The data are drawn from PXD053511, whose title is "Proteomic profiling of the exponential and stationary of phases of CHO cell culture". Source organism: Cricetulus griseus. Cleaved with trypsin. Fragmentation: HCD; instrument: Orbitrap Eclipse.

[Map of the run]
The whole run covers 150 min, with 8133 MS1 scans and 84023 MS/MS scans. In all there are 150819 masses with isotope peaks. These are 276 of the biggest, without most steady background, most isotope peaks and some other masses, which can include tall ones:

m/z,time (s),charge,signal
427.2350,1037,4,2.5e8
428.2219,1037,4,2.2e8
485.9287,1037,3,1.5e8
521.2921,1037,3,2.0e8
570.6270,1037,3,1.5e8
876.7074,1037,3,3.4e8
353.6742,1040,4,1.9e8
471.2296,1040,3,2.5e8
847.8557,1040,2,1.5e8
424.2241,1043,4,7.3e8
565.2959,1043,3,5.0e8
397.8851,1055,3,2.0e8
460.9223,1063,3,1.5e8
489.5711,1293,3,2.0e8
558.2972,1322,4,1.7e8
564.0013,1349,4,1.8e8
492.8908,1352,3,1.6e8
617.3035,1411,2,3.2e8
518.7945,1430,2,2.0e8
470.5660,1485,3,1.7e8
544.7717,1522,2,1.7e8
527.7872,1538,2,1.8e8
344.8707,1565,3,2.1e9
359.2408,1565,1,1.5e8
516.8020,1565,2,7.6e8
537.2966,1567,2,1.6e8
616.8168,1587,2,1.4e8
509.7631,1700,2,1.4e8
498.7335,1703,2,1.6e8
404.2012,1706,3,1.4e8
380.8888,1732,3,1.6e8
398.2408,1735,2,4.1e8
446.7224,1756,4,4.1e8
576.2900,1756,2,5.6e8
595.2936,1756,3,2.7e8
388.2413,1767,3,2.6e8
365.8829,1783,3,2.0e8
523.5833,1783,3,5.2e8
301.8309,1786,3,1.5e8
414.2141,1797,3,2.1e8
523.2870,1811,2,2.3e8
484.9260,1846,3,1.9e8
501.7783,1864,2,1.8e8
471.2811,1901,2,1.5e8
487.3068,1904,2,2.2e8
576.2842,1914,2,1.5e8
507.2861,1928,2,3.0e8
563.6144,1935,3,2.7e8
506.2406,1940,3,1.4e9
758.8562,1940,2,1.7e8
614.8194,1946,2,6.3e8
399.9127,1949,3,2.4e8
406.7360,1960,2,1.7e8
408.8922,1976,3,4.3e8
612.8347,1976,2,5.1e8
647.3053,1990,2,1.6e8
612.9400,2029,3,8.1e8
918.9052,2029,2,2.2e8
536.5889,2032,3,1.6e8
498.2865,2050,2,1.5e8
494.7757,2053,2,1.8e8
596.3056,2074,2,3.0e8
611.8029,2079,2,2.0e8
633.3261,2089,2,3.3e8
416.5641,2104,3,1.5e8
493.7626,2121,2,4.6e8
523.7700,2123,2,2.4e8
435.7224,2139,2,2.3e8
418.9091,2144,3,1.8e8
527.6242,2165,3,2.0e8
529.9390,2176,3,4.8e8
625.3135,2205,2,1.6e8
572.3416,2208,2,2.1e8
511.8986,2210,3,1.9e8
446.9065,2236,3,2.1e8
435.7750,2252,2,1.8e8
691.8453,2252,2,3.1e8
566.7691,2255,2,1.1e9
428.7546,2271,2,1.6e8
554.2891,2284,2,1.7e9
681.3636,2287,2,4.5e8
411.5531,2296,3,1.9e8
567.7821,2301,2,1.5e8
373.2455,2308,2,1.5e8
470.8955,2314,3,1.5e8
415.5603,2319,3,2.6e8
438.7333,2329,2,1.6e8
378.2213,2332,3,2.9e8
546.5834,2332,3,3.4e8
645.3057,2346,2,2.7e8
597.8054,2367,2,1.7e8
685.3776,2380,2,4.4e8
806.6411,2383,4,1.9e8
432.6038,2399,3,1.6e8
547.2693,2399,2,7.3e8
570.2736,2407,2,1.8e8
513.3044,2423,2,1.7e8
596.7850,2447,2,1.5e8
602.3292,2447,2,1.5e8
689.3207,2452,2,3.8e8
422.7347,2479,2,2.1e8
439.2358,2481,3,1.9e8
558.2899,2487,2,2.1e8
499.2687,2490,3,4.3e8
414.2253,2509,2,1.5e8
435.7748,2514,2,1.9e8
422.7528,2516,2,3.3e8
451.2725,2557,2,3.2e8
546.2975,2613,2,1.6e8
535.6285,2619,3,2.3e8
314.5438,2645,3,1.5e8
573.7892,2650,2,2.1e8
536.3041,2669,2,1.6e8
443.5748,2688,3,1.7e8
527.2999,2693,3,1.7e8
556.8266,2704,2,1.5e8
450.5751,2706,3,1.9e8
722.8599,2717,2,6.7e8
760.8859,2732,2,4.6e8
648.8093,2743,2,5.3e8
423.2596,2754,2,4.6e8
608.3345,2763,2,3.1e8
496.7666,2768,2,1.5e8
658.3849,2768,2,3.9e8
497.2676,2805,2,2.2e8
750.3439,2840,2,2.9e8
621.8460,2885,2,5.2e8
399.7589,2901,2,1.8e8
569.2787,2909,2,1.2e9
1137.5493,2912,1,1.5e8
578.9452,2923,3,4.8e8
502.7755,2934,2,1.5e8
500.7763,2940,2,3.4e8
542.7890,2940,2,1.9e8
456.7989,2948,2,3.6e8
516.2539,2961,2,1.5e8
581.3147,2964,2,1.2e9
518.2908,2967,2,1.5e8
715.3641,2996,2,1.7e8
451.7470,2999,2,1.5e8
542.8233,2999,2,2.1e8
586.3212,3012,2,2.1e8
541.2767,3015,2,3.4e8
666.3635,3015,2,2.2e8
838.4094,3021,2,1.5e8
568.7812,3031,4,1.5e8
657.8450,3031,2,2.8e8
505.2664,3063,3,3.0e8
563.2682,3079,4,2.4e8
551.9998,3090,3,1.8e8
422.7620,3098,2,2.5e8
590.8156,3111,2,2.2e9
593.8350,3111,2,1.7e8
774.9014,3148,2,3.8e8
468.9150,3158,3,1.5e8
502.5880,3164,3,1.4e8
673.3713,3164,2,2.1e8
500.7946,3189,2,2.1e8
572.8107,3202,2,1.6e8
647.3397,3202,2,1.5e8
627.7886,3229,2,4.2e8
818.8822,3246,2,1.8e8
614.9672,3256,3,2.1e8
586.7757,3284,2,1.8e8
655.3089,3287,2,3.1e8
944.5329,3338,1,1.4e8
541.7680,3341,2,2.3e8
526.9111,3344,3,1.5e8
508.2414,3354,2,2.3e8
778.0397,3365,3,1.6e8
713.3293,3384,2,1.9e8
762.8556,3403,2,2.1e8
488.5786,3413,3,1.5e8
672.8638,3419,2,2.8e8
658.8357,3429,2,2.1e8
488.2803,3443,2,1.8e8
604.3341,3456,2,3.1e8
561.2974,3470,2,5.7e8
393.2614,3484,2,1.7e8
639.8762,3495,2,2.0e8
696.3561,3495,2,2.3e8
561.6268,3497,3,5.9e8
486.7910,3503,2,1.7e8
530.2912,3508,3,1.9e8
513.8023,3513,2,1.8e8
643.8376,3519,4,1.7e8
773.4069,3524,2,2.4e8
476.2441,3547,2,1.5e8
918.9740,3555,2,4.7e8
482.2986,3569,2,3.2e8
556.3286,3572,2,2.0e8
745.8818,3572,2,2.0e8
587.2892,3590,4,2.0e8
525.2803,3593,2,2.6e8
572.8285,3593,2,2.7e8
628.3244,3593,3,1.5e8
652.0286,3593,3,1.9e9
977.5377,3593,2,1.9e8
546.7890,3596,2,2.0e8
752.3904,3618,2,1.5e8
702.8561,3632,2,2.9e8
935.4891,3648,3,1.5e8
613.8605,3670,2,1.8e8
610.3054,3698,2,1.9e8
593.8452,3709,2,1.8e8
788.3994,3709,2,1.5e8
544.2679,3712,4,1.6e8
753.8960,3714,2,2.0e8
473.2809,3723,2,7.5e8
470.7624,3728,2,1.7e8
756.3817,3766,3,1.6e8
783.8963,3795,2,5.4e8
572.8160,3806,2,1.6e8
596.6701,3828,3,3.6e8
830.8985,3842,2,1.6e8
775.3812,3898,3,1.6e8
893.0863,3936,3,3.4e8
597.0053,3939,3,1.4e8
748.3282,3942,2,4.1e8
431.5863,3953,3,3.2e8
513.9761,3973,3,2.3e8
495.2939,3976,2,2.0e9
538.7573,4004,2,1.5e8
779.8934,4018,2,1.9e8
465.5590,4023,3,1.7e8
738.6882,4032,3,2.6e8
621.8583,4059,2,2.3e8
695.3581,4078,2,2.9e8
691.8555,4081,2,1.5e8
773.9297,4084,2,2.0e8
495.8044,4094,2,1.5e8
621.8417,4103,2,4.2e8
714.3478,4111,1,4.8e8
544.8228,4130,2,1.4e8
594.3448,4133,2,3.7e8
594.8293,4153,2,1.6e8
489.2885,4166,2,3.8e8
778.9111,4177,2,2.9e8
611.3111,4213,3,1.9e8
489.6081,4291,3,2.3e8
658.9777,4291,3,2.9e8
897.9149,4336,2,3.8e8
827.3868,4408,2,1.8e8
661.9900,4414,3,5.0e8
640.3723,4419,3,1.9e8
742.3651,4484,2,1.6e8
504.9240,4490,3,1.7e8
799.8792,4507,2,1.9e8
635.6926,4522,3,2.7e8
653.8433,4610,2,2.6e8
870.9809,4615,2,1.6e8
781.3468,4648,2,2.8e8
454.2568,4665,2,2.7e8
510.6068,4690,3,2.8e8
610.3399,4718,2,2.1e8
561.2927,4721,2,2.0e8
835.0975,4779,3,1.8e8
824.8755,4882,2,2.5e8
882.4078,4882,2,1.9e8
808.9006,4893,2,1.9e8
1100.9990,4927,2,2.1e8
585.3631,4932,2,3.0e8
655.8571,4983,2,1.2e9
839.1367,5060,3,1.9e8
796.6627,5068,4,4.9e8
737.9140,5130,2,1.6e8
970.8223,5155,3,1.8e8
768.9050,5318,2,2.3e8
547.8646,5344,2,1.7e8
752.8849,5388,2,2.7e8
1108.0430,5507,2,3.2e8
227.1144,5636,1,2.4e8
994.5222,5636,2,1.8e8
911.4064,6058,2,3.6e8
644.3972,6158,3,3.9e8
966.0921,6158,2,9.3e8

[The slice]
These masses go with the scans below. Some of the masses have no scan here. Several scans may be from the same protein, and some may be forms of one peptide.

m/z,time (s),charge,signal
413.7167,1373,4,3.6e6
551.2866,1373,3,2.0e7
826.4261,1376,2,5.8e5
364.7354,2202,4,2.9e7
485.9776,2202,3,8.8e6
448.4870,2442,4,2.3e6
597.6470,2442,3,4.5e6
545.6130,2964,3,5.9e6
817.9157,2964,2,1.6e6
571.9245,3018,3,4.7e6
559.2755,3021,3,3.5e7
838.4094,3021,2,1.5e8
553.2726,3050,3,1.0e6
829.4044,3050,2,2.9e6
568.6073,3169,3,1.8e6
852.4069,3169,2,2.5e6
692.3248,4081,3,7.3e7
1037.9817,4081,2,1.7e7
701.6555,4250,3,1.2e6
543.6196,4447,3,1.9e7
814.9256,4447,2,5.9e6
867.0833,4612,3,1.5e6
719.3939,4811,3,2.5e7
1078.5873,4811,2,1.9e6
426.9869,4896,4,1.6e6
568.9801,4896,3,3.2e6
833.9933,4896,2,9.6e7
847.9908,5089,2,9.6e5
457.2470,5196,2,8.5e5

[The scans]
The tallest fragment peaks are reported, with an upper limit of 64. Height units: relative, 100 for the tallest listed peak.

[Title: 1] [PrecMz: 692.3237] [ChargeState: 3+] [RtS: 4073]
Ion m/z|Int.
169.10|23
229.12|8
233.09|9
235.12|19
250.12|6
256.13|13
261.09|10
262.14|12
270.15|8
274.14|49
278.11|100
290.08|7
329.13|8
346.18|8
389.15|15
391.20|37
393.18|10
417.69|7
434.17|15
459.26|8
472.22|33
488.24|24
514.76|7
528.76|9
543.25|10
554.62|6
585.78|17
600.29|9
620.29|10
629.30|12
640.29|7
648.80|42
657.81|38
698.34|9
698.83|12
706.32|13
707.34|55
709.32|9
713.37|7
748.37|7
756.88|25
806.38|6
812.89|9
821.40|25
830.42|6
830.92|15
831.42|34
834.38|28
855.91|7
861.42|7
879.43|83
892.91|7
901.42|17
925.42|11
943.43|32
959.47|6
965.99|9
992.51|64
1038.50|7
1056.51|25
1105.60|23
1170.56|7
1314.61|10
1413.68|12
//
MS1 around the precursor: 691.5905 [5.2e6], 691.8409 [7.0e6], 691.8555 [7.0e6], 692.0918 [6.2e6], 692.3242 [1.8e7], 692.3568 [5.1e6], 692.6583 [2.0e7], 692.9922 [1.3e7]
Fragment annotation: 169.10 internal PA, 229.12 internal DI, 235.12 b2, 256.13 y3-18, 274.14 y3, 290.08 internal EC[Carbamidomethyl], 329.13 internal C[Carbamidomethyl]PA, 389.15 internal VEC[Carbamidomethyl], 434.17 y4, 472.22 b8^2, 528.76 b9^2, 585.78 b10^2, 600.29 b5, 620.29 b11-18^2, 629.30 b11^2, 648.80 b12-18^2, 657.81 b12^2, 698.34 b13-18^2, 698.83 b13-17^2, 707.34 b13^2, 713.37 b6, 748.37 b14-17^2, 756.88 b14^2, 812.89 b15-17^2, 821.40 b15^2, 892.91 b16-17^2, 901.42 b16^2, 925.42 b8-18, 943.43 b8, 1038.50 b9-18, 1056.51 b9, 1170.56 b10, 1314.61 b12, 1413.68 b13
Top hit: HPHDIIDDINSGVVEC[Carbamidomethyl]PAS
Estimated probability: 0.99
Next best: none found
Protein: a variant or close relative of Large ribosomal subunit protein uL11 (Rpl12, A0A8C2M6V3)
Likely co-fragmented peptide: YNILGTNTIMDK (2+, m/z 691.86): 262.14 y2, 278.11 b2, 391.20 b3, 393.18 y3, 879.43 y8, 992.51 y9, 1105.60 y10

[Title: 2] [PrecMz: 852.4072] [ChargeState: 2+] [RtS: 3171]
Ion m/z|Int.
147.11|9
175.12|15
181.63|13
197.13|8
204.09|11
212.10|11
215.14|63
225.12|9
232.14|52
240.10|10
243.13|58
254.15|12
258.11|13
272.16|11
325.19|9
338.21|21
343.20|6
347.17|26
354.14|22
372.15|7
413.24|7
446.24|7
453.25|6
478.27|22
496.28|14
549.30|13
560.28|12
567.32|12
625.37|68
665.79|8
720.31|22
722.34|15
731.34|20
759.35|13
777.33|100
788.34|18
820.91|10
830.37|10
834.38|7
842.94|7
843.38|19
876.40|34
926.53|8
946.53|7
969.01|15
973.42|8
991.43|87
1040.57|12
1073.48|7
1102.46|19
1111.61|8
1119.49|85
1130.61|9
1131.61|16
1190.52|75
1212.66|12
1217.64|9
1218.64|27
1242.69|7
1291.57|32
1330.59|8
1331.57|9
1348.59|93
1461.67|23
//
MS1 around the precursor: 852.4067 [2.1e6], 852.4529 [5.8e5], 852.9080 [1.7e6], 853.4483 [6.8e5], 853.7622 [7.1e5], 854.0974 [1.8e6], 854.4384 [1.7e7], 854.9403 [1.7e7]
Fragment annotation: 175.12 y1, 215.14 a2, 225.12 b2-18, 232.14 y2, 243.13 b2, 254.15 internal LGT-18, 272.16 internal LGT, 338.21 b3-18, 343.20 internal LGTA, 347.17 y3, 413.24 b4, 446.24 y4, 496.28 b5-18, 560.28 y5, 567.32 b6-18, 665.79 y13-18^2, 720.31 y6, 722.34 y14-18^2, 731.34 y14^2, 777.33 y7, 876.40 y8, 973.42 y9-18, 991.43 y9, 1102.46 y10-17, 1119.49 y10, 1190.52 y11, 1291.57 y12, 1330.59 y13-18, 1331.57 y13-17, 1348.59 y13, 1461.67 y14
Top hit: EILGTAQS[Formyl]VGC[Carbamidomethyl]NVDGR
Estimated probability: 0.90
Next best: none found
Protein: Large ribosomal subunit protein uL11 (Rpl12, A0A8C2M6V3)

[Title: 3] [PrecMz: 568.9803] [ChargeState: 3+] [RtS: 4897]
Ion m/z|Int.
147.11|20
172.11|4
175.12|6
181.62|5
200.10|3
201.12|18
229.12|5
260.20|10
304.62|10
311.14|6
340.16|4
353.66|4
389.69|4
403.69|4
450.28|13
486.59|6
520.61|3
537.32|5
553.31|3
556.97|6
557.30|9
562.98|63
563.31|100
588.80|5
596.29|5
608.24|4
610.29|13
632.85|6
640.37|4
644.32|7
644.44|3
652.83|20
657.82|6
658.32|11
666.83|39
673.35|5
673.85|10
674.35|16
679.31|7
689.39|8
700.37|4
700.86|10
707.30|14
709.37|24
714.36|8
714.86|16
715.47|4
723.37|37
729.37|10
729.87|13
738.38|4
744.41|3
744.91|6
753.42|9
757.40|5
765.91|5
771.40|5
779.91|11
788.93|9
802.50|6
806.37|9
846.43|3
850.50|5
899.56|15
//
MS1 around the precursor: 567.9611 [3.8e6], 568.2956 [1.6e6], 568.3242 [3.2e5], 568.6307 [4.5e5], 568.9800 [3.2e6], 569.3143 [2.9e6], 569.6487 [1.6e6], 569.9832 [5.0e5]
Fragment annotation: 147.11 y1, 172.11 a2, 200.10 b2, 260.20 y2, 311.14 b3-17, 450.28 y9^2, 562.98 precursor-18^3, 563.31 precursor-17^3, 608.24 b5, 632.85 y12^2, 644.44 y6, 679.31 a6, 689.39 y13^2, 707.30 b6, 715.47 y7, 744.41 y14-18^2, 744.91 y14-17^2, 753.42 y14^2, 788.93 y15^2, 802.50 y8, 806.37 b7, 899.56 y9
Top hit: QAQIEVVPSASALIIK and a calcium ion in place of two protons (+37.947 Da), position not fixed by the fragments
Estimated probability: 0.90
Next best: none found
Protein: Large ribosomal subunit protein uL11 (Rpl12, A0A8C2M6V3)

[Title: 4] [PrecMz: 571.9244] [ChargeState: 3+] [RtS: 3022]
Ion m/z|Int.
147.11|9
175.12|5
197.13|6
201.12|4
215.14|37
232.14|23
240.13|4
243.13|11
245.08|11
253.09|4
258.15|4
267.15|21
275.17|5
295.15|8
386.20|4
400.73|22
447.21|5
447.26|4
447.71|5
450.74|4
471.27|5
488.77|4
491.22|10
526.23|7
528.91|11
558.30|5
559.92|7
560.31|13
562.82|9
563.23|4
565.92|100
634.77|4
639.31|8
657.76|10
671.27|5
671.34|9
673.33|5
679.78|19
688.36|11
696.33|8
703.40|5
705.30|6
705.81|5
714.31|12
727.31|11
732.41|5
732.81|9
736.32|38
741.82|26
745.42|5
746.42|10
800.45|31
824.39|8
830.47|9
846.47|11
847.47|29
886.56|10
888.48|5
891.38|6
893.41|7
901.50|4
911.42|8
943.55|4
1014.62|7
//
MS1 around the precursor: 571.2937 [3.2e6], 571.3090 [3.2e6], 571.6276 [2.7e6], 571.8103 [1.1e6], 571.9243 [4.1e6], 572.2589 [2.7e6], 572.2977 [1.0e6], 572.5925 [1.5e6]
Fragment annotation: no ion series assigned
Top hit: no peptide assigned

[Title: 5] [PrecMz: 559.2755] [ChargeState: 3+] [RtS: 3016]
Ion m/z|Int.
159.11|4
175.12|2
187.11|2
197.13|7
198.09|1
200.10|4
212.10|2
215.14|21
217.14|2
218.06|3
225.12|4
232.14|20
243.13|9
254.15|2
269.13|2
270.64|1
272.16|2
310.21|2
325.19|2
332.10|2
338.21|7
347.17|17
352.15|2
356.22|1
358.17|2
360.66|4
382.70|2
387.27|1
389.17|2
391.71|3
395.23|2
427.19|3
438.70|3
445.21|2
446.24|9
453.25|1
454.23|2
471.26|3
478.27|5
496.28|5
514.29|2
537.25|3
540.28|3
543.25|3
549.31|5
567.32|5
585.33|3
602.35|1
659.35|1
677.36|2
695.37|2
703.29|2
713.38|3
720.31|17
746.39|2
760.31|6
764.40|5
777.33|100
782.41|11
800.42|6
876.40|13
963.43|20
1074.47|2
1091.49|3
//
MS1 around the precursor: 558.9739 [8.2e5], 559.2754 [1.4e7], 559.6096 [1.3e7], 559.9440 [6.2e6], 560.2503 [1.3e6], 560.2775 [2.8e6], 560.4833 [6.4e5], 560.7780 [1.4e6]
Compared with scan 2, the neutral mass is about 28.00 Da lighter. Shared peaks include scan 2's b2, y1, y2, y3, y4, y6, y7 and y8. Shifted by that mass: that scan's y9 to 963.43, y10 to 1091.49.
Fragment annotation: 159.11 internal SV-28, 175.12 y1, 187.11 internal SV, 200.10 internal AQ, 215.14 a2, 218.06 internal GC[Carbamidomethyl], 225.12 b2-18, 232.14 y2, 243.13 b2, 254.15 internal LGT-18, 272.16 internal LGT, 332.10 internal GC[Carbamidomethyl]N, 338.21 b3-18, 347.17 y3, 352.15 y6-17^2, 356.22 b3, 358.17 internal GTAQ, 360.66 y6^2, 389.17 y7^2, 395.23 b4-18, 438.70 y8^2, 446.24 y4, 496.28 b5-18, 514.29 b5, 537.25 y10-18^2, 543.25 y5-17, 567.32 b6-18, 585.33 b6, 695.37 b7-18, 703.29 y6-17, 713.38 b7, 720.31 y6, 760.31 y7-17, 777.33 y7, 782.41 b8-18, 800.42 b8, 876.40 y8, 963.43 y9, 1074.47 y10-17, 1091.49 y10
Top hit: EILGTAQSVGC[Carbamidomethyl]NVDGR
Estimated probability: 0.99
Next best: none found
Protein: Large ribosomal subunit protein uL11 (Rpl12, A0A8C2M6V3)

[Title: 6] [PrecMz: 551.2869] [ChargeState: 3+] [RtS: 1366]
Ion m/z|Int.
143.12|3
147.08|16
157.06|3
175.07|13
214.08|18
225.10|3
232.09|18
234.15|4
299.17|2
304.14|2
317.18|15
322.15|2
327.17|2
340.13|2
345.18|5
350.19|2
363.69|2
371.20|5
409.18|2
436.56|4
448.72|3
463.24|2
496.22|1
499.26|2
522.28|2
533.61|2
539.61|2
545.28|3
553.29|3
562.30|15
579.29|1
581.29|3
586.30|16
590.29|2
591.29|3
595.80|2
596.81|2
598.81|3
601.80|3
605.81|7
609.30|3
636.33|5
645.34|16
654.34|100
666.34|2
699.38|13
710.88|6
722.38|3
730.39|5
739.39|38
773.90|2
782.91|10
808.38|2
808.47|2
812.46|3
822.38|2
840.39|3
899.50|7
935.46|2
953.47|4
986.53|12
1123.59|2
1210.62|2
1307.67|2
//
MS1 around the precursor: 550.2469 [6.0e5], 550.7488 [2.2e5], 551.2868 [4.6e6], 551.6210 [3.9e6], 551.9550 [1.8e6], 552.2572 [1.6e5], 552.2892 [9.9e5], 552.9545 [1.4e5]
Fragment annotation: 147.08 a2, 157.06 b2-18, 175.07 b2, 214.08 b3-18, 225.10 internal SH, 232.09 b3, 234.15 y2, 304.14 internal PSH-18, 317.18 a4, 322.15 internal PSH, 327.17 b4-18, 345.18 b4, 350.19 y6^2, 371.20 y3, 409.18 internal PSHS, 496.22 internal PSHSS, 499.26 y4, 522.28 y15^3, 545.28 precursor-18^3, 553.29 y10-18^2, 562.30 y10^2, 586.30 y5, 596.81 y11-18^2, 605.81 y11^2, 609.30 internal PSHSSI, 645.34 y12-18^2, 654.34 y12^2, 699.38 y6, 710.88 y13^2, 730.39 y14-18^2, 739.39 y14^2, 773.90 y15-18^2, 782.91 y15^2, 812.46 y7, 822.38 b9-18, 840.39 b9, 899.50 y8, 935.46 b10-18, 953.47 b10, 986.53 y9, 1123.59 y10, 1210.62 y11, 1307.67 y12
Top hit: SSGLPSHSSIISQHSK
Estimated probability: 0.99
Next best: none found
Protein: 28S ribosomal protein S36, mitochondrial (Kgd4, A0A8C2MFV4)

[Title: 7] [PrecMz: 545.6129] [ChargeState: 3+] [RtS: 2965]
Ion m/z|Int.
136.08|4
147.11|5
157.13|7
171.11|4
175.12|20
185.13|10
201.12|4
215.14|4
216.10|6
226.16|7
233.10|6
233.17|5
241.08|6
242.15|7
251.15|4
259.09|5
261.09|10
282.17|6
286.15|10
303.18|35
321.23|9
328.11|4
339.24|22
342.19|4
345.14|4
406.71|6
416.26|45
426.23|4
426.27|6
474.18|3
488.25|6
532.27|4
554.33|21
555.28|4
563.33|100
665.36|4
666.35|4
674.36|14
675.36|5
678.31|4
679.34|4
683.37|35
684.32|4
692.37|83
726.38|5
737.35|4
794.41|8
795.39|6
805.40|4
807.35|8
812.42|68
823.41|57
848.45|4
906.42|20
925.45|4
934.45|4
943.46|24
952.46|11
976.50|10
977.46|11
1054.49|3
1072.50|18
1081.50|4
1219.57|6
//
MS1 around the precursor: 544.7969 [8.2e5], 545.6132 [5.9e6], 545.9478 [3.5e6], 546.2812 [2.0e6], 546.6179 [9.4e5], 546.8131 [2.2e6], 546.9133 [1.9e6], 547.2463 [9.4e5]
Fragment annotation: 175.12 y1, 201.12 internal IS, 216.10 internal SQ, 226.16 b2, 233.10 internal EM-28, 241.08 internal EE-18, 242.15 internal IQ, 259.09 internal EE, 261.09 internal EM, 282.17 y4^2, 286.15 y2-17, 303.18 y2, 321.23 b3-18, 339.24 b3, 342.19 b6^2, 345.14 internal SQE, 406.71 b7^2, 416.26 y3, 426.23 internal PISQ, 426.27 b4, 474.18 internal SQEE, 554.33 b5, 555.28 internal PISQE, 563.33 y4, 665.36 b6-18, 666.35 b6-17, 674.36 y5-18, 683.37 b6, 684.32 internal PISQEE, 692.37 y5, 794.41 b7-18, 795.39 b7-17, 805.40 y6-18, 812.42 b7, 823.41 y6, 925.45 b8-18, 934.45 y7-18, 943.46 b8, 952.46 y7, 1054.49 b9-18, 1072.50 b9, 1081.50 y8, 1219.57 b10
Top hit: KPISQEEMEFIQR
Estimated probability: 0.99
Next best: none found
Protein: 28S ribosomal protein S36, mitochondrial (Kgd4, A0A8C2MFV4)

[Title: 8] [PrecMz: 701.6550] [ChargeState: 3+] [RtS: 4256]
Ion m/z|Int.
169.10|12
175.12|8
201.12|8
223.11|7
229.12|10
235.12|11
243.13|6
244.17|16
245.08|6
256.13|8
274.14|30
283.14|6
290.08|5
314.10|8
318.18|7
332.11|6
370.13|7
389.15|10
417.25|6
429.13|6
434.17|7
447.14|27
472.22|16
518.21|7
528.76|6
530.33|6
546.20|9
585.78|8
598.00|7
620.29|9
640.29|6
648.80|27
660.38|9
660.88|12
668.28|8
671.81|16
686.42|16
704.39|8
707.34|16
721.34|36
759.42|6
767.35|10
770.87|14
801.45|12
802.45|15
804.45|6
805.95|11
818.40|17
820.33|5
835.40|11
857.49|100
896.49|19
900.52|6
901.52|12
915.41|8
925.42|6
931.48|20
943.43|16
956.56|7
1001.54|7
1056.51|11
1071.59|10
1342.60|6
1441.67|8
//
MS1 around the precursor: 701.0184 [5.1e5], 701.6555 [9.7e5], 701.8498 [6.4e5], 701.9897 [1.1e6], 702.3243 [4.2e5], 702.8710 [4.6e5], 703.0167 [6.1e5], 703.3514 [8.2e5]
Compared with scan 1, this peptide measures about 27.99 Da heavier. Recurring here: scan 1's b2, b8, b8^2, b9, b9^2, b10^2, y3 and y4. Moved by the same mass, divided by the ion's charge: that scan's b12 to 1342.60, b12^2 to 671.81, b13 to 1441.67, b13^2 to 721.34, b14^2 to 770.87.
Fragment annotation: 235.12 b2, 256.13 y3-18, 274.14 y3, 389.15 internal VEC[Carbamidomethyl], 434.17 y4, 472.22 b8^2, 528.76 b9^2, 585.78 b10^2, 671.81 b12^2, 721.34 b13^2, 770.87 b14^2, 835.40 b15^2, 915.41 b16^2, 925.42 b8-18, 943.43 b8, 1056.51 b9, 1342.60 b12, 1441.67 b13
Top hit: HPHDIIDDINS[Formyl]GVVEC[Carbamidomethyl]PAS
Estimated probability: 0.85
Next best: none found
Protein: a variant or close relative of Large ribosomal subunit protein uL11 (Rpl12, A0A8C2M6V3)

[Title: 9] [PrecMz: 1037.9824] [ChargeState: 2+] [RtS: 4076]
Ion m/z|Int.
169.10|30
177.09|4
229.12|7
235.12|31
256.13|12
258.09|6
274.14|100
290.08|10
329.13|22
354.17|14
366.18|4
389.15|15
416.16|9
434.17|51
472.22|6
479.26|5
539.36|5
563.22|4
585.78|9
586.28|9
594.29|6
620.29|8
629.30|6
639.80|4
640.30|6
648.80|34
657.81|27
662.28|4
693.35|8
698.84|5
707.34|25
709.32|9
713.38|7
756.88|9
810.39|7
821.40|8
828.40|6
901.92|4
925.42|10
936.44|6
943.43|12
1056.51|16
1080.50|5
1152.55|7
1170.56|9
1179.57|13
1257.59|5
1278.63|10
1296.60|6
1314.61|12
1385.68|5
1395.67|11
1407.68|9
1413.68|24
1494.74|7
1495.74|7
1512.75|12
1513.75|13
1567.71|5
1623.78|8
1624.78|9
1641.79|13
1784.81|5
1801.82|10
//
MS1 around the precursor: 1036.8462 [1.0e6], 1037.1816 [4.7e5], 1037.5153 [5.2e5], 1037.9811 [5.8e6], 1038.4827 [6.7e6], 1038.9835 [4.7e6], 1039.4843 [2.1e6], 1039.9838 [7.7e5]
The same neutral mass as scan 1, at another charge and at about the same time. Recurring here: that scan's b12, b12^2, b13, b13^2, b14^2, b15^2, y3 and y4.
Fragment annotation: 169.10 internal PA, 177.09 y2, 229.12 internal DI, 235.12 b2, 256.13 y3-18, 258.09 internal C[Carbamidomethyl]P, 274.14 y3, 290.08 internal EC[Carbamidomethyl], 329.13 internal C[Carbamidomethyl]PA, 354.17 b3-18, 366.18 internal HDI, 389.15 internal VEC[Carbamidomethyl], 416.16 y4-18, 434.17 y4, 479.26 internal HDII, 563.22 y5, 585.78 b10^2, 586.28 b10^2 13C, 620.29 b11-18^2, 629.30 b11^2, 648.80 b12-18^2, 657.81 b12^2, 662.28 y6, 698.84 b13-17^2, 707.34 b13^2, 713.38 b6, 756.88 b14^2, 810.39 b7-18, 821.40 b15^2, 828.40 b7, 925.42 b8-18, 943.43 b8, 1056.51 b9, 1152.55 b10-18, 1170.56 b10, 1257.59 b11, 1296.60 b12-18, 1314.61 b12, 1385.68 a13, 1395.67 b13-18, 1413.68 b13, 1494.74 b14-18, 1495.74 b14-18 13C, 1512.75 b14, 1513.75 b14 13C, 1623.78 b15-18, 1624.78 b15-18 13C, 1641.79 b15, 1784.81 b16-17, 1801.82 b16
Top hit: HPHDIIDDINSGVVEC[Carbamidomethyl]PAS
Estimated probability: 0.99
Next best: none found
Protein: a variant or close relative of Large ribosomal subunit protein uL11 (Rpl12, A0A8C2M6V3)

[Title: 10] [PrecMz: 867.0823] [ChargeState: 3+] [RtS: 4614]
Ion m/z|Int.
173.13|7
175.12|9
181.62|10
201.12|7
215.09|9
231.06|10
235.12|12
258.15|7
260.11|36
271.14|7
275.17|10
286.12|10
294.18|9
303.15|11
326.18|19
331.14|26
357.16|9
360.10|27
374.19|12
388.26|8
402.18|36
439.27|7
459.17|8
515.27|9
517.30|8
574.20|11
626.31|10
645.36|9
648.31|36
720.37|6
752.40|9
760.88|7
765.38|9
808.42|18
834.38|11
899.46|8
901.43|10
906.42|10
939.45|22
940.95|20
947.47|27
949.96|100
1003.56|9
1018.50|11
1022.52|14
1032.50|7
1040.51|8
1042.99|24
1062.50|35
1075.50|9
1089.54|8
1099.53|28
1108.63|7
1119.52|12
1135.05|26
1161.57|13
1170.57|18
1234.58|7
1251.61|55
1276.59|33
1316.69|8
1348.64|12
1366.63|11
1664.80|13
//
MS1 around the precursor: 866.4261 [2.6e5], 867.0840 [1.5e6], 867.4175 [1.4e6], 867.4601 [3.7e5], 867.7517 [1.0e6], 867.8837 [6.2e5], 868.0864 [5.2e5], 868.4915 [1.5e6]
Fragment annotation: 235.12 internal PH, 258.15 y2-17, 260.11 b3, 275.17 y2, 303.15 a4, 331.14 b4, 374.19 a5, 388.26 y3, 402.18 b5, 515.27 b6, 517.30 y4, 626.31 y10^2, 645.36 y5, 648.31 internal PHGQLD, 808.42 y6, 901.43 y15^2, 939.45 y7, 940.95 y16-18^2, 949.96 y16^2, 1040.51 y8, 1042.99 y18^2, 1099.53 y19^2, 1135.05 y20^2, 1161.57 y21-18^2, 1170.57 y21^2, 1234.58 y10-17, 1251.61 y10, 1348.64 b14, 1366.63 y11, 1664.80 y14
Top hit: AGMAAIADPHGQLDPNTMYQELQK
Estimated probability: 0.99
Next best: none found
Protein: Arachidonate--CoA ligase (Slc27a1, A0A8C2QNR4)

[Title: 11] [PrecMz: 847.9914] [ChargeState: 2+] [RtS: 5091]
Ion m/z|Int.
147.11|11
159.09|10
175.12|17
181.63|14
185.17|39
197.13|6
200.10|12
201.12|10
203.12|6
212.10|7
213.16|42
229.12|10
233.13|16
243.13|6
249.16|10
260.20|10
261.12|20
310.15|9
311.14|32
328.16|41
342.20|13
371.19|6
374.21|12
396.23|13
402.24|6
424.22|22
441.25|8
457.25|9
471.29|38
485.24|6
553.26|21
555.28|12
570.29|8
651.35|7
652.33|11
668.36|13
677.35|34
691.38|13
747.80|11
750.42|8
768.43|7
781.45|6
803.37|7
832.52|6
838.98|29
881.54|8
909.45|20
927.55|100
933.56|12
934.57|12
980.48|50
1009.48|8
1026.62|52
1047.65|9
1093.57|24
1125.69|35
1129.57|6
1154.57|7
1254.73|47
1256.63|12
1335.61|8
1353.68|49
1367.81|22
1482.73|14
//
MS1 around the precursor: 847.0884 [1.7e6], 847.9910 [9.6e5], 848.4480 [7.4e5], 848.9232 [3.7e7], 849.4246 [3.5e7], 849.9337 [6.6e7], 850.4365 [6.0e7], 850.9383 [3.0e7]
Fragment annotation: 147.11 y1, 197.13 internal VP, 200.10 b2, 201.12 internal EV-28, 229.12 internal EV, 243.13 internal IE, 260.20 y2, 310.15 b3-18, 311.14 b3-17, 328.16 b3, 342.20 internal IEV, 371.19 internal QIE, 424.22 b4-17, 441.25 b4, 553.26 b5-17, 555.28 internal PSAS[Formyl]AL, 570.29 b5, 651.35 b6-18, 652.33 b6-17, 750.42 b7-18, 768.43 b7, 838.98 precursor-18^2, 927.55 y9, 1026.62 y10, 1125.69 y11, 1254.73 y12, 1367.81 y13
Top hit: QAQIEVVPSAS[Formyl]ALIIK
Estimated probability: 0.45
Next best: QAQIEVVPS[Formyl]ASALIIK (confidence 0.40)
The fragments leave the site open.
Protein: Large ribosomal subunit protein uL11 (Rpl12, A0A8C2M6V3)

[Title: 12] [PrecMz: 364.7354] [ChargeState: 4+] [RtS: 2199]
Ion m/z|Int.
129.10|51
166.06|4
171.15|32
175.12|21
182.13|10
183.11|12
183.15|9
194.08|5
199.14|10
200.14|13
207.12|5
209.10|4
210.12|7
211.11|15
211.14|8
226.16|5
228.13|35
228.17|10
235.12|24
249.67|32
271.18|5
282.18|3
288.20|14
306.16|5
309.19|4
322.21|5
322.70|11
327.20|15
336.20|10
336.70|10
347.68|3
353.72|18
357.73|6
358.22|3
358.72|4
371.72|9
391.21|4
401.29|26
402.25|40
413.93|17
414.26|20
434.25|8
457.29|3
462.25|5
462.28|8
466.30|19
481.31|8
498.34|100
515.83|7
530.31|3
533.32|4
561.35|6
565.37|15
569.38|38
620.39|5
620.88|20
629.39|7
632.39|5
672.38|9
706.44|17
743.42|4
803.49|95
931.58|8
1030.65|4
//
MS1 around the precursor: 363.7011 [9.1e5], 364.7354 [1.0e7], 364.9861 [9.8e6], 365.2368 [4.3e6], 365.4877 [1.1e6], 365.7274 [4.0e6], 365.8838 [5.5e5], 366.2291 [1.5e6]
Fragment annotation: 171.15 a2, 175.12 y1, 183.15 internal PL-28, 199.14 b2, 200.14 internal VQ-28, 207.12 internal PH-28, 209.10 internal HA, 211.14 internal PL, 226.16 internal KP, 228.13 internal VQ, 228.17 internal VK, 235.12 internal PH, 249.67 y4^2, 271.18 y2-17, 282.18 internal APL, 288.20 y2, 306.16 internal PHA, 309.19 b3-18, 327.20 b3, 353.72 y6^2, 401.29 y3, 402.25 y7^2, 434.25 internal KPHA, 462.28 internal VKPH, 466.30 y8^2, 481.31 y4-17, 498.34 y4, 515.83 y9^2, 565.37 y10^2, 569.38 y5, 620.88 y11-17^2, 629.39 y11^2, 706.44 y6, 803.49 y7, 931.58 y8, 1030.65 y9
Top hit: VVQVVKPHAPLIR
Estimated probability: 0.99
Next best: none found
Protein: 28S ribosomal protein S36, mitochondrial (Kgd4, A0A8C2MFV4)

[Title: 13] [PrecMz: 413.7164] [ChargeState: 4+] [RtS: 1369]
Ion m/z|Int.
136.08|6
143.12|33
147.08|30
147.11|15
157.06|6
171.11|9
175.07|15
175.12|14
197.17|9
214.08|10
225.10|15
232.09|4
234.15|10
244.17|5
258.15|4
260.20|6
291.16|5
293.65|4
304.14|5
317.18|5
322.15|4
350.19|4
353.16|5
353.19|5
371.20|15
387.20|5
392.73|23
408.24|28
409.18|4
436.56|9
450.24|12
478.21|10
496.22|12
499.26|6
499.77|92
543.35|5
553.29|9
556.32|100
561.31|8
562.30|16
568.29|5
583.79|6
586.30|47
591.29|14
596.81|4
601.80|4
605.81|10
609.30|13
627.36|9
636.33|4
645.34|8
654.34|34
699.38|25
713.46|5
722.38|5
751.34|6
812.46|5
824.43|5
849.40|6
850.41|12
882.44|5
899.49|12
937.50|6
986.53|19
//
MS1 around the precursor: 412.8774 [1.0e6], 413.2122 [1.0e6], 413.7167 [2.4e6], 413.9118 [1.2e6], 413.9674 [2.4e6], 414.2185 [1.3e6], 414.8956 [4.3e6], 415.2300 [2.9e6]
Same neutral mass as scan 6, in a different charge state and at about the same time. The peaks in common include that scan's y6, y6^2, y7, y8, y9, y10^2, y11^2 and y12^2.
Fragment annotation: 147.08 a2, 147.11 y1, 157.06 b2-18, 175.07 b2, 214.08 b3-18, 232.09 b3, 234.15 y2, 258.15 internal SGL, 293.65 y5^2, 304.14 internal PSH-18, 322.15 internal PSH, 350.19 y6^2, 353.16 internal SQH, 353.19 y3-18, 371.20 y3, 409.18 internal PSHS, 436.56 y12^3, 496.22 internal PSHSS, 499.26 y4, 553.29 y10-18^2, 562.30 y10^2, 568.29 y5-18, 586.30 y5, 596.81 y11-18^2, 605.81 y11^2, 609.30 internal PSHSSI, 645.34 y12-18^2, 654.34 y12^2, 699.38 y6, 812.46 y7, 899.49 y8, 986.53 y9
Top hit: SSGLPSHSSIISQHSK
Estimated probability: 0.99
Next best: none found
Protein: 28S ribosomal protein S36, mitochondrial (Kgd4, A0A8C2MFV4)

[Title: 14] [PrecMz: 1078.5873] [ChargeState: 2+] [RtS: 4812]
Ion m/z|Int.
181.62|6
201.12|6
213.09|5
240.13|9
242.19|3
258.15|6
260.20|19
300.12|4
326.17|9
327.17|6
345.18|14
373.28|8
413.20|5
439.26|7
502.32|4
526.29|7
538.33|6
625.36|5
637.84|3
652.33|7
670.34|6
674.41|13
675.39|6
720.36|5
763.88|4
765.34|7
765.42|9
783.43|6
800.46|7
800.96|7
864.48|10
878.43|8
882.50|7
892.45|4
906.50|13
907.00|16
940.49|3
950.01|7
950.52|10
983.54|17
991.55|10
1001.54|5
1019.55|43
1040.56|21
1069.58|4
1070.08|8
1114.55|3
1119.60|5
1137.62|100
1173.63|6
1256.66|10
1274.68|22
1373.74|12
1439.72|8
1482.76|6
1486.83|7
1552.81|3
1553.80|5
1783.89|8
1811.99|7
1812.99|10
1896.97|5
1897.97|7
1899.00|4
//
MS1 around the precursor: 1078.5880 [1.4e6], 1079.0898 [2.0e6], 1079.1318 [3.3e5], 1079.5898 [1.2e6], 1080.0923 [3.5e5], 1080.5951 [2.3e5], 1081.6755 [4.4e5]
Fragment annotation: 201.12 internal SI, 213.09 internal PD, 240.13 b3-18, 242.19 y2-18, 258.15 b3, 260.20 y2, 300.12 internal SPD, 326.17 internal PDL, 327.17 b4-18, 345.18 b4, 373.28 y3, 413.20 internal ISPD, 439.26 internal PDLL, 502.32 y4, 538.33 internal PDLLV, 637.84 y12^2, 652.33 b7-18, 670.34 b7, 674.41 y6, 765.42 b8-18, 783.43 b8, 800.46 y15^2, 800.96 y15^2 13C, 864.48 b9-18, 882.50 b9, 892.45 b18^2, 906.50 y17^2, 907.00 y17^2 13C, 950.01 y18^2, 950.52 y18^2 13C, 983.54 y9, 1001.54 b10-18, 1019.55 b10, 1040.56 y10, 1069.58 precursor-18^2, 1070.08 precursor-18^2 13C, 1119.60 y11-18, 1137.62 y11, 1173.63 b12, 1256.66 y12-18, 1274.68 y12, 1373.74 y13, 1482.76 b15, 1486.83 y14, 1783.89 b18, 1811.99 y17, 1812.99 y17 13C, 1896.97 b19, 1897.97 b19 13C
Top hit: GSISPDLLVHPGPPDTAEILK
Estimated probability: 0.99
Next best: none found
Protein: 28S ribosomal protein S36, mitochondrial (Kgd4, A0A8C2MFV4)

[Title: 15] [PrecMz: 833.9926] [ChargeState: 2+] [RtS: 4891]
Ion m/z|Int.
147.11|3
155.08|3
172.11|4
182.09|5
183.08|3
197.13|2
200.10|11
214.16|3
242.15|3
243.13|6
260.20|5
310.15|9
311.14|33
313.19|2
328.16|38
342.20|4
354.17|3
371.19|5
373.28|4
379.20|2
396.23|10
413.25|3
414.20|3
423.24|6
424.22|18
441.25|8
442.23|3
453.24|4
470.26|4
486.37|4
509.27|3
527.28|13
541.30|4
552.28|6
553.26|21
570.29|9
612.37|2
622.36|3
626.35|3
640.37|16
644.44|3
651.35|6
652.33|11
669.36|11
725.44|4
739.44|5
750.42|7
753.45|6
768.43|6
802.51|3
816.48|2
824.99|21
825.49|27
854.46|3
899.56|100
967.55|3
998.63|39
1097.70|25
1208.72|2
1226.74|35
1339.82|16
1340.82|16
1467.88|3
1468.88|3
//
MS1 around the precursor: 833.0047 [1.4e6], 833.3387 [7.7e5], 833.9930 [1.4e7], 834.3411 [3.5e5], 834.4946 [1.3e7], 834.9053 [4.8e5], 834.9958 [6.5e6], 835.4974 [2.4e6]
Compared with scan 3, this peptide measures about 37.95 Da lighter. Recurring here: scan 3's b2, y1, y2, y6, y8 and y9. Shifted by that mass: scan 3's b5 to 570.29, b6 to 669.36, b7 to 768.43.
Fragment annotation: 147.11 y1, 172.11 a2, 182.09 b2-18, 183.08 b2-17, 197.13 internal VP, 200.10 b2, 214.16 internal QI-28, 242.15 internal QI, 243.13 internal IE, 260.20 y2, 310.15 b3-18, 311.14 b3-17, 313.19 internal AQI, 328.16 b3, 342.20 internal IEV, 371.19 internal QIE, 373.28 y3, 413.25 a4, 414.20 internal PSASA, 423.24 b4-18, 424.22 b4-17, 441.25 b4, 442.23 internal AQIE, 470.26 internal QIEV, 486.37 y4, 527.28 internal PSASAL, 552.28 b5-18, 553.26 b5-17, 570.29 b5, 644.44 y6, 651.35 b6-18, 652.33 b6-17, 669.36 b6, 725.44 y14-18^2, 750.42 b7-18, 768.43 b7, 802.51 y8, 824.99 precursor-18^2, 825.49 precursor-18^2 13C, 899.56 y9, 998.63 y10, 1097.70 y11, 1208.72 y12-18, 1226.74 y12, 1339.82 y13, 1340.82 y13 13C, 1467.88 y14, 1468.88 y14 13C
Top hit: QAQIEVVPSASALIIK
Estimated probability: 0.99
Next best: none found
Protein: Large ribosomal subunit protein uL11 (Rpl12, A0A8C2M6V3)

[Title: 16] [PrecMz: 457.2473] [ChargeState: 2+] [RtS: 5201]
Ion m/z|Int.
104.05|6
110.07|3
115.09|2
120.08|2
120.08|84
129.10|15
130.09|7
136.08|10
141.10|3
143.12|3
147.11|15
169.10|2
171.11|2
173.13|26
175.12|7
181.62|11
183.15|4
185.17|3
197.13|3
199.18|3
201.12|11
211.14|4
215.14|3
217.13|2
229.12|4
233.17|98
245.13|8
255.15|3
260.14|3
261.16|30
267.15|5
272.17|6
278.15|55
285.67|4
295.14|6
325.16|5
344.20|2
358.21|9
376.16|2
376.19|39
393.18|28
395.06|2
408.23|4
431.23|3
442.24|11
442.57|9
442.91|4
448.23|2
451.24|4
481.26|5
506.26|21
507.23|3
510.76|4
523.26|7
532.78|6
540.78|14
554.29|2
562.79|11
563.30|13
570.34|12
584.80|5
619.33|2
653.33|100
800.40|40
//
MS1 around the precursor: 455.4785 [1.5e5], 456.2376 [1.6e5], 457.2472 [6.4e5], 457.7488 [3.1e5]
Fragment annotation: 104.05 immonium M, 120.08 immonium F, 129.10 y1-18, 130.09 y1-17, 147.11 y1, 201.12 internal LD-28, 229.12 internal LD, 233.17 a2, 260.14 y2-18, 261.16 b2, 267.15 internal FF-28, 278.15 y2, 295.14 internal FF, 376.19 internal FLD, 393.18 y3, 408.23 b3, 506.26 y4, 507.23 internal FLDM, 523.26 internal FFLD, 653.33 y5, 800.40 y6
Top hit: LFFLDMK
Estimated probability: 0.99
Next best: none found
Protein: Arachidonate--CoA ligase (Slc27a1, A0A8C2QNR4)

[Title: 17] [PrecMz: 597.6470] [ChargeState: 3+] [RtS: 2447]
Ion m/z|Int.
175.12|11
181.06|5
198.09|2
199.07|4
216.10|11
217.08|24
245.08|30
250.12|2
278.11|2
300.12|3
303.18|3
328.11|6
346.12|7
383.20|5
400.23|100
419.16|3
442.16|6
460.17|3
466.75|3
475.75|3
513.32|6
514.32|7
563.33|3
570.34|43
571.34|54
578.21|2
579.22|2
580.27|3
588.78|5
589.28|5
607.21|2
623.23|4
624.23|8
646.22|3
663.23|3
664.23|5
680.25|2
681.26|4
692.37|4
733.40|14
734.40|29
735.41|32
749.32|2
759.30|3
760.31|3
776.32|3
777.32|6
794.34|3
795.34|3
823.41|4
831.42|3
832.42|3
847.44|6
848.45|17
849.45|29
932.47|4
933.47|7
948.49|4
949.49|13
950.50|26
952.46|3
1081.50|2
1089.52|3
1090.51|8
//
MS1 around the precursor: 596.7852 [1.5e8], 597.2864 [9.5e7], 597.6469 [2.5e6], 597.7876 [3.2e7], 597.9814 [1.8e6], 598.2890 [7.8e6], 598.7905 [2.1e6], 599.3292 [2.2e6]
Against scan 7, the neutral mass is about 156.10 Da heavier. Recurring here: scan 7's y1, y2, y4, y5, y6, y7 and y8.
Fragment annotation: 175.12 y1, 303.18 y2, 475.75 b8-18^2, 563.33 y4, 692.37 y5, 823.41 y6, 952.46 y7, 1081.50 y8
Top hit: RKPISQEEMEFIQR
Estimated probability: 0.90
Next best: none found
Protein: 28S ribosomal protein S36, mitochondrial (Kgd4, A0A8C2MFV4)
Likely co-fragmented peptide: DETNYGIPQR (2+, m/z 596.78): 245.08 b2, 346.12 b3, 400.23 y3, 460.17 b4, 513.32 y4, 570.34 y5, 623.23 b5, 680.25 b6, 733.40 y6, 847.44 y7, 948.49 y8

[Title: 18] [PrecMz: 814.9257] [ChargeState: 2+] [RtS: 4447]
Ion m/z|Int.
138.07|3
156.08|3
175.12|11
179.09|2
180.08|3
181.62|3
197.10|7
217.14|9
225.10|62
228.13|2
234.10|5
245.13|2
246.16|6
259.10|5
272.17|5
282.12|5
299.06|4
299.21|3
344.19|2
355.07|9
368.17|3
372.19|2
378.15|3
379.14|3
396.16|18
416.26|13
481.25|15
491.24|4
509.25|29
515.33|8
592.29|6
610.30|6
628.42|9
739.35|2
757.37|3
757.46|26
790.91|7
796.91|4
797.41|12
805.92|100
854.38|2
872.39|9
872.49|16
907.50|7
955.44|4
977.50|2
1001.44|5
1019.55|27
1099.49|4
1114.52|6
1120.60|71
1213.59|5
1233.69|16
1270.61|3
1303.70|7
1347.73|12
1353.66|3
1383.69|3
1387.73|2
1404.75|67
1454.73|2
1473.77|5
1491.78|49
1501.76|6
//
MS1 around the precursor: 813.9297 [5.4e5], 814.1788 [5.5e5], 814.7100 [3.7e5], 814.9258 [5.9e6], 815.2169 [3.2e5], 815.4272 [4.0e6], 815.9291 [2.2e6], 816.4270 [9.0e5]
Fragment annotation: 175.12 y1, 197.10 a2, 225.10 b2, 228.13 internal NI, 246.16 y2, 259.10 internal SGN, 282.12 b3, 368.17 a4, 372.19 internal SGNI, 378.15 b4-18, 379.14 b4-17, 396.16 b4, 416.26 y4, 481.25 a5, 491.24 b5-18, 509.25 b5, 515.33 y5, 592.29 b6-18, 610.30 b6, 628.42 y6, 739.35 b7-18, 757.37 b7, 757.46 y7, 805.92 precursor-18^2, 854.38 b8-18, 872.39 b8, 872.49 y8, 1001.44 b9, 1019.55 y9, 1114.52 b10, 1120.60 y10, 1213.59 b11, 1233.69 y11, 1270.61 b12, 1347.73 y12, 1383.69 b13, 1387.73 y13-17, 1404.75 y13, 1454.73 b14, 1473.77 y14-18, 1491.78 y14
Top hit: HSGNITFDEIVGIAR
Estimated probability: 0.99
Next best: none found
Protein: Large ribosomal subunit protein uL11 (Rpl12, A0A8C2M6V3)

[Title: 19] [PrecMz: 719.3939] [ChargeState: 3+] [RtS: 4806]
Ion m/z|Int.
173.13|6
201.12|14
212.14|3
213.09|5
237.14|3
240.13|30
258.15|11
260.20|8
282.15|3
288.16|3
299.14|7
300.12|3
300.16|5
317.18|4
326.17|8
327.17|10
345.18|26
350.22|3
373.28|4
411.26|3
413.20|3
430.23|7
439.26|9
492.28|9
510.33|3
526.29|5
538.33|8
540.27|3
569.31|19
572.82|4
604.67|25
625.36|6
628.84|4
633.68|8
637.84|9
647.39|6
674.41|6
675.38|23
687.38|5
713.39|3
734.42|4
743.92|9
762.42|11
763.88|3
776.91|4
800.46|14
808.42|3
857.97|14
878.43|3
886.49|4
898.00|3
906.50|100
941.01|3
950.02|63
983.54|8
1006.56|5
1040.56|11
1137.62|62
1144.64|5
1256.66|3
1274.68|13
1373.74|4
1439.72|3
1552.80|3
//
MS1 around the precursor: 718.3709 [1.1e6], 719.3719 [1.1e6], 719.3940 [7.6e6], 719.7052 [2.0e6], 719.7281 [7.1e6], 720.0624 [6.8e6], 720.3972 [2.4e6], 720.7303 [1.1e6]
The same neutral mass as scan 14, at another charge and at about the same time. The peaks in common include scan 14's y10, y11, y12, y12^2, y13, y15^2, y17^2 and y18^2.
Fragment annotation: 173.13 internal SI-28, 201.12 internal SI, 213.09 internal PD, 237.14 internal VH, 240.13 b3-18, 258.15 b3, 260.20 y2, 288.16 internal SIS, 300.12 internal SPD, 317.18 a4, 326.17 internal PDL, 327.17 b4-18, 345.18 b4, 350.22 internal LVH, 373.28 y3, 413.20 internal ISPD, 439.26 internal PDLL, 492.28 y9^2, 538.33 internal PDLLV, 569.31 y11^2, 628.84 y12-18^2, 633.68 y18^3, 637.84 y12^2, 674.41 y6, 675.38 internal PDLLVH, 687.38 y13^2, 713.39 precursor-18^3, 743.92 y14^2, 800.46 y15^2, 857.97 y16^2, 886.49 y8, 906.50 y17^2, 941.01 y18-18^2, 950.02 y18^2, 983.54 y9, 1006.56 y19^2, 1040.56 y10, 1137.62 y11, 1256.66 y12-18, 1274.68 y12, 1373.74 y13
Top hit: GSISPDLLVHPGPPDTAEILK
Estimated probability: 0.99
Next best: none found
Protein: 28S ribosomal protein S36, mitochondrial (Kgd4, A0A8C2MFV4)

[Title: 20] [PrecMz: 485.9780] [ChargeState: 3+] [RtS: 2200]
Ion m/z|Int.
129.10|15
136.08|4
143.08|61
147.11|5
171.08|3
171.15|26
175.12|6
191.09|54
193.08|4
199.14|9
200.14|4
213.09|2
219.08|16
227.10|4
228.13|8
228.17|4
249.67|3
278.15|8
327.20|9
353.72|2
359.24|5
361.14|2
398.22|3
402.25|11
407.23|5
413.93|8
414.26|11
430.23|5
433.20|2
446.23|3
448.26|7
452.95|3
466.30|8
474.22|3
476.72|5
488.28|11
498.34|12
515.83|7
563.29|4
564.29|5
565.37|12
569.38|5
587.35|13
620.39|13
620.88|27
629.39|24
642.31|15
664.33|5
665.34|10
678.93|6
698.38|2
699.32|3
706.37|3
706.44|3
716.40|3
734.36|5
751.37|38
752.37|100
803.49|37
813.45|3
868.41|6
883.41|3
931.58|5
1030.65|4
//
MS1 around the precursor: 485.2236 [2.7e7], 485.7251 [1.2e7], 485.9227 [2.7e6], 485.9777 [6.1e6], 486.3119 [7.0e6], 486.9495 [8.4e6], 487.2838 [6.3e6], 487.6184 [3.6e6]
Same neutral mass as scan 12, in a different charge state and at about the same time. Recurring here: that scan's y7, y7^2, y8, y8^2, y9, y9^2, y10^2 and y11^2.
Fragment annotation: 171.15 a2, 175.12 y1, 199.14 b2, 249.67 y4^2, 327.20 b3, 353.72 y6^2, 402.25 y7^2, 452.95 y12^3, 466.30 y8^2, 498.34 y4, 515.83 y9^2, 565.37 y10^2, 569.38 y5, 620.88 y11-17^2, 629.39 y11^2, 678.93 y12^2, 706.44 y6, 803.49 y7, 931.58 y8, 1030.65 y9
Top hit: VVQVVKPHAPLIR
Estimated probability: 0.99
Next best: none found
Protein: 28S ribosomal protein S36, mitochondrial (Kgd4, A0A8C2MFV4)
Likely co-fragmented peptide: KTEAPDPEVEALR (3+, m/z 485.59): 359.24 y3, 430.23 b4, 488.28 y4, 587.35 y5, 642.31 b6, 716.40 y6, 813.45 y7, 868.41 b8

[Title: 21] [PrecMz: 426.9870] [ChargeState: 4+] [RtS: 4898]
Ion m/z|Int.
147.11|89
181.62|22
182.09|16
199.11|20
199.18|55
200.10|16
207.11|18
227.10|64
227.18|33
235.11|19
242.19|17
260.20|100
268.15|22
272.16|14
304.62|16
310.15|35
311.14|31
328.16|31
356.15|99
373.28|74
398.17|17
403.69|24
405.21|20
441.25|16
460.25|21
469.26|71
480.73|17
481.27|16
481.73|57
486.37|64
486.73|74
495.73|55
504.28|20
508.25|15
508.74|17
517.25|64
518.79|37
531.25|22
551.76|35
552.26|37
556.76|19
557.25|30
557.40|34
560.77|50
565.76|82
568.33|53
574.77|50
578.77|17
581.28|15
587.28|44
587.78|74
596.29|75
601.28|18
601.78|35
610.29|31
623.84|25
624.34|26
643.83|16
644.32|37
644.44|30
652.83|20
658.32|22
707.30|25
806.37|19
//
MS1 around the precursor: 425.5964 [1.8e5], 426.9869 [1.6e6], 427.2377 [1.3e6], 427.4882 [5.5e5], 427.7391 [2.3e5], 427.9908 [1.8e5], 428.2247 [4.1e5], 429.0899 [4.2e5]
The same neutral mass as scan 3, at another charge and at about the same time. Recurring here: scan 3's b2, b6, b7, y1, y2 and y6.
Fragment annotation: 147.11 y1, 182.09 b2-18, 200.10 b2, 242.19 y2-18, 260.20 y2, 272.16 internal SAL, 310.15 b3-18, 311.14 b3-17, 328.16 b3, 373.28 y3, 441.25 b4, 486.37 y4, 557.40 y5, 623.84 y12-18^2, 624.34 y12-18^2 13C, 644.44 y6, 707.30 b6, 806.37 b7
Top hit: QAQIEVVPSASALIIK and a calcium ion in place of two protons (+37.947 Da), position not fixed by the fragments
Estimated probability: 0.90
Next best: none found
Protein: Large ribosomal subunit protein uL11 (Rpl12, A0A8C2M6V3)

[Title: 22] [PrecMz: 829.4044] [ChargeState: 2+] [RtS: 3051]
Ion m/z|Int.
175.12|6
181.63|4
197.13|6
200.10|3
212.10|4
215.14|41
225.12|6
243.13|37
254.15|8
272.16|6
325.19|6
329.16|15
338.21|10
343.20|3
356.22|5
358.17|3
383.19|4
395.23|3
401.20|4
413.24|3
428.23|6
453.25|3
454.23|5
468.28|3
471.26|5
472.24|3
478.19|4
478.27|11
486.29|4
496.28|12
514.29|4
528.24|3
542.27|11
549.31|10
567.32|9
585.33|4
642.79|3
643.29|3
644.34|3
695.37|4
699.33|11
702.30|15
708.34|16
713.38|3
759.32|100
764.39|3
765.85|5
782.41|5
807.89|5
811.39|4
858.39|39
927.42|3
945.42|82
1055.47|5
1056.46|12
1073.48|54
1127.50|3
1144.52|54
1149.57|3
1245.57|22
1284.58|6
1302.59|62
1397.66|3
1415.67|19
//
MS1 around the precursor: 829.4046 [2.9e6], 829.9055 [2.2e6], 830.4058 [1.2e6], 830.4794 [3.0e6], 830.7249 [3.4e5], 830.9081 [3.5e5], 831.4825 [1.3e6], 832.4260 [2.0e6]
Relative to scan 5, the neutral mass is about 18.01 Da lighter. The peaks in common include scan 5's b2, b3, b5, b6, b7 and y1. Moved by the same mass: scan 5's y3 to 329.16, y4 to 428.23, y6 to 702.30, y7 to 759.32, y8 to 858.39.
Fragment annotation: 175.12 y1, 200.10 internal AQ, 215.14 a2, 225.12 b2-18, 243.13 b2, 254.15 internal LGT-18, 272.16 internal LGT, 329.16 y3, 338.21 b3-18, 343.20 internal LGTA, 356.22 b3, 358.17 internal GTAQ, 395.23 b4-18, 413.24 b4, 428.23 y4, 486.29 a5, 496.28 b5-18, 514.29 b5, 528.24 y10-18^2, 542.27 y5, 567.32 b6-18, 585.33 b6, 642.79 y13-18^2, 643.29 y13-18^2 13C, 695.37 b7-18, 699.33 y14-18^2, 702.30 y6, 708.34 y14^2, 713.38 b7, 759.32 y7, 782.41 b8-18, 858.39 y8, 927.42 y9-18, 945.42 y9, 1055.47 y10-18, 1056.46 y10-17, 1073.48 y10, 1127.50 y11-17, 1144.52 y11, 1245.57 y12, 1284.58 y13-18, 1302.59 y13, 1397.66 y14-18, 1415.67 y14
Top hit: EILGTAQSVGC[Carbamidomethyl]NVD[Dehydrated]GR
Estimated probability: 0.90
Next best: none found
Protein: Large ribosomal subunit protein uL11 (Rpl12, A0A8C2M6V3)

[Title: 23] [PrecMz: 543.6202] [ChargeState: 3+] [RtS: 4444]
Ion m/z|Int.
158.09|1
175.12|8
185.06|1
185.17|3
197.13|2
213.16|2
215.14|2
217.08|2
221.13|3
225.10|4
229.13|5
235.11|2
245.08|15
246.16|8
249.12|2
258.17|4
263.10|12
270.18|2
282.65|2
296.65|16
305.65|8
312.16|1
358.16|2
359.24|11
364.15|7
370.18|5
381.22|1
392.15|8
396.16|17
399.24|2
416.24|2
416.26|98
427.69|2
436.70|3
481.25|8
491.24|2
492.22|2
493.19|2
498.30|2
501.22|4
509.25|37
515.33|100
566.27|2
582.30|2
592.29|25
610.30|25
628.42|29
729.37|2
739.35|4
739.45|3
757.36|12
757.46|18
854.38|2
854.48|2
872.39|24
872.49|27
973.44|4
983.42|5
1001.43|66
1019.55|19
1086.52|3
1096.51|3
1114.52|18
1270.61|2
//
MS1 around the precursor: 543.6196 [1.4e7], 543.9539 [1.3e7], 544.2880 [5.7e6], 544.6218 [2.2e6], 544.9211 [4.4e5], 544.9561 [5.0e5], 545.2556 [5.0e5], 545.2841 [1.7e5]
Same neutral mass as scan 18, in a different charge state and at about the same time. Recurring here: scan 18's y1, y2, y4, y5, y6, y7, y8 and y9.
Fragment annotation: 158.09 y1-17, 175.12 y1, 185.17 internal IV-28, 197.13 internal IT-18, 213.16 internal IV, 215.14 internal IT, 217.08 internal DE-28, 221.13 internal TF-28, 225.10 b2, 229.13 y2-17, 235.11 internal FD-28, 245.08 internal DE, 246.16 y2, 249.12 internal TF, 258.17 y5^2, 263.10 internal FD, 270.18 internal IVG, 296.65 b6-18^2, 305.65 b6^2, 358.16 internal DEI, 359.24 y3, 364.15 internal TFD, 370.18 b7-18^2, 392.15 internal FDE, 396.16 b4, 399.24 y4-17, 416.26 y4, 427.69 b8-18^2, 436.70 b8^2, 481.25 a5, 491.24 b5-18, 492.22 b5-17, 493.19 internal TFDE, 498.30 y5-17, 501.22 b9^2, 509.25 b5, 515.33 y5, 582.30 a6, 592.29 b6-18, 610.30 b6, 628.42 y6, 729.37 a7, 739.35 b7-18, 739.45 y7-18, 757.36 b7, 757.46 y7, 854.38 b8-18, 854.48 y8-18, 872.39 b8, 872.49 y8, 973.44 a9, 983.42 b9-18, 1001.43 b9, 1019.55 y9, 1086.52 a10, 1096.51 b10-18, 1114.52 b10, 1270.61 b12
Top hit: HSGNITFDEIVGIAR
Estimated probability: 0.99
Next best: none found
Protein: Large ribosomal subunit protein uL11 (Rpl12, A0A8C2M6V3)

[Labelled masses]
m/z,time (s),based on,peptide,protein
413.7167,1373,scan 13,SSGLPSHSSIISQHSK,Kgd4
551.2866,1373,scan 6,SSGLPSHSSIISQHSK,Kgd4
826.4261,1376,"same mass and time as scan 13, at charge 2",SSGLPSHSSIISQHSK,Kgd4
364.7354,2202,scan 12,VVQVVKPHAPLIR,Kgd4
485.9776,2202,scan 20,VVQVVKPHAPLIR,Kgd4
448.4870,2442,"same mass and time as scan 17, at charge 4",RKPISQEEMEFIQR,Kgd4
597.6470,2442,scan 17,RKPISQEEMEFIQR,Kgd4
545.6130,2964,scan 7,KPISQEEMEFIQR,Kgd4
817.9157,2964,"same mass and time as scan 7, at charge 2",KPISQEEMEFIQR,Kgd4
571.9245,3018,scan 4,no label,-
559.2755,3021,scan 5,EILGTAQSVGC[Carbamidomethyl]NVDGR,Rpl12
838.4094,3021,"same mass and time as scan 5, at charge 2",EILGTAQSVGC[Carbamidomethyl]NVDGR,Rpl12
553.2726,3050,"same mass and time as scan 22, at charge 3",EILGTAQSVGC[Carbamidomethyl]NVD[Dehydrated]GR,Rpl12
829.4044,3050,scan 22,EILGTAQSVGC[Carbamidomethyl]NVD[Dehydrated]GR,Rpl12
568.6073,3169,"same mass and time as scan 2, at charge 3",EILGTAQS[Formyl]VGC[Carbamidomethyl]NVDGR,Rpl12
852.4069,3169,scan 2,EILGTAQS[Formyl]VGC[Carbamidomethyl]NVDGR,Rpl12
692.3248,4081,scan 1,HPHDIIDDINSGVVEC[Carbamidomethyl]PAS,a variant or close relative of Rpl12
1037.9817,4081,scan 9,HPHDIIDDINSGVVEC[Carbamidomethyl]PAS,a variant or close relative of Rpl12
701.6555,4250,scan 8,HPHDIIDDINS[Formyl]GVVEC[Carbamidomethyl]PAS,a variant or close relative of Rpl12
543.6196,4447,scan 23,HSGNITFDEIVGIAR,Rpl12
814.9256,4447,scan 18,HSGNITFDEIVGIAR,Rpl12
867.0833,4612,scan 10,AGMAAIADPHGQLDPNTMYQELQK,Slc27a1
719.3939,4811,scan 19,GSISPDLLVHPGPPDTAEILK,Kgd4
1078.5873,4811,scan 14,GSISPDLLVHPGPPDTAEILK,Kgd4
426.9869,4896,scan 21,QAQIEVVPSASALIIK with a calcium ion in place of two protons (+37.947 Da) (unlocalised),Rpl12
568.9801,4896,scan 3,QAQIEVVPSASALIIK with a calcium ion in place of two protons (+37.947 Da) (unlocalised),Rpl12
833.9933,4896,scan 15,QAQIEVVPSASALIIK,Rpl12
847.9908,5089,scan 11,QAQIEVVPSAS[Formyl]ALIIK (site uncertain),Rpl12
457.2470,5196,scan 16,LFFLDMK,Slc27a1

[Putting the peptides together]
- Scans 1, 2, 3, 5, 8, 9, 11, 15, 18, 21, 22 and 23: 4 peptides of Large ribosomal subunit protein uL11 (Rpl12, A0A8C2M6V3) or of its close relatives.
- Scans 6, 7, 12, 13, 14, 17, 19 and 20: 5 peptides of 28S ribosomal protein S36, mitochondrial (Kgd4, A0A8C2MFV4). These scans cover residues 12-24, 42-78 and 86-99 of its 103 residues.
- Scans 10 and 16: 2 peptides of Arachidonate--CoA ligase (Slc27a1, A0A8C2QNR4). These scans cover residues 551-574 and 618-624 of its 646 residues.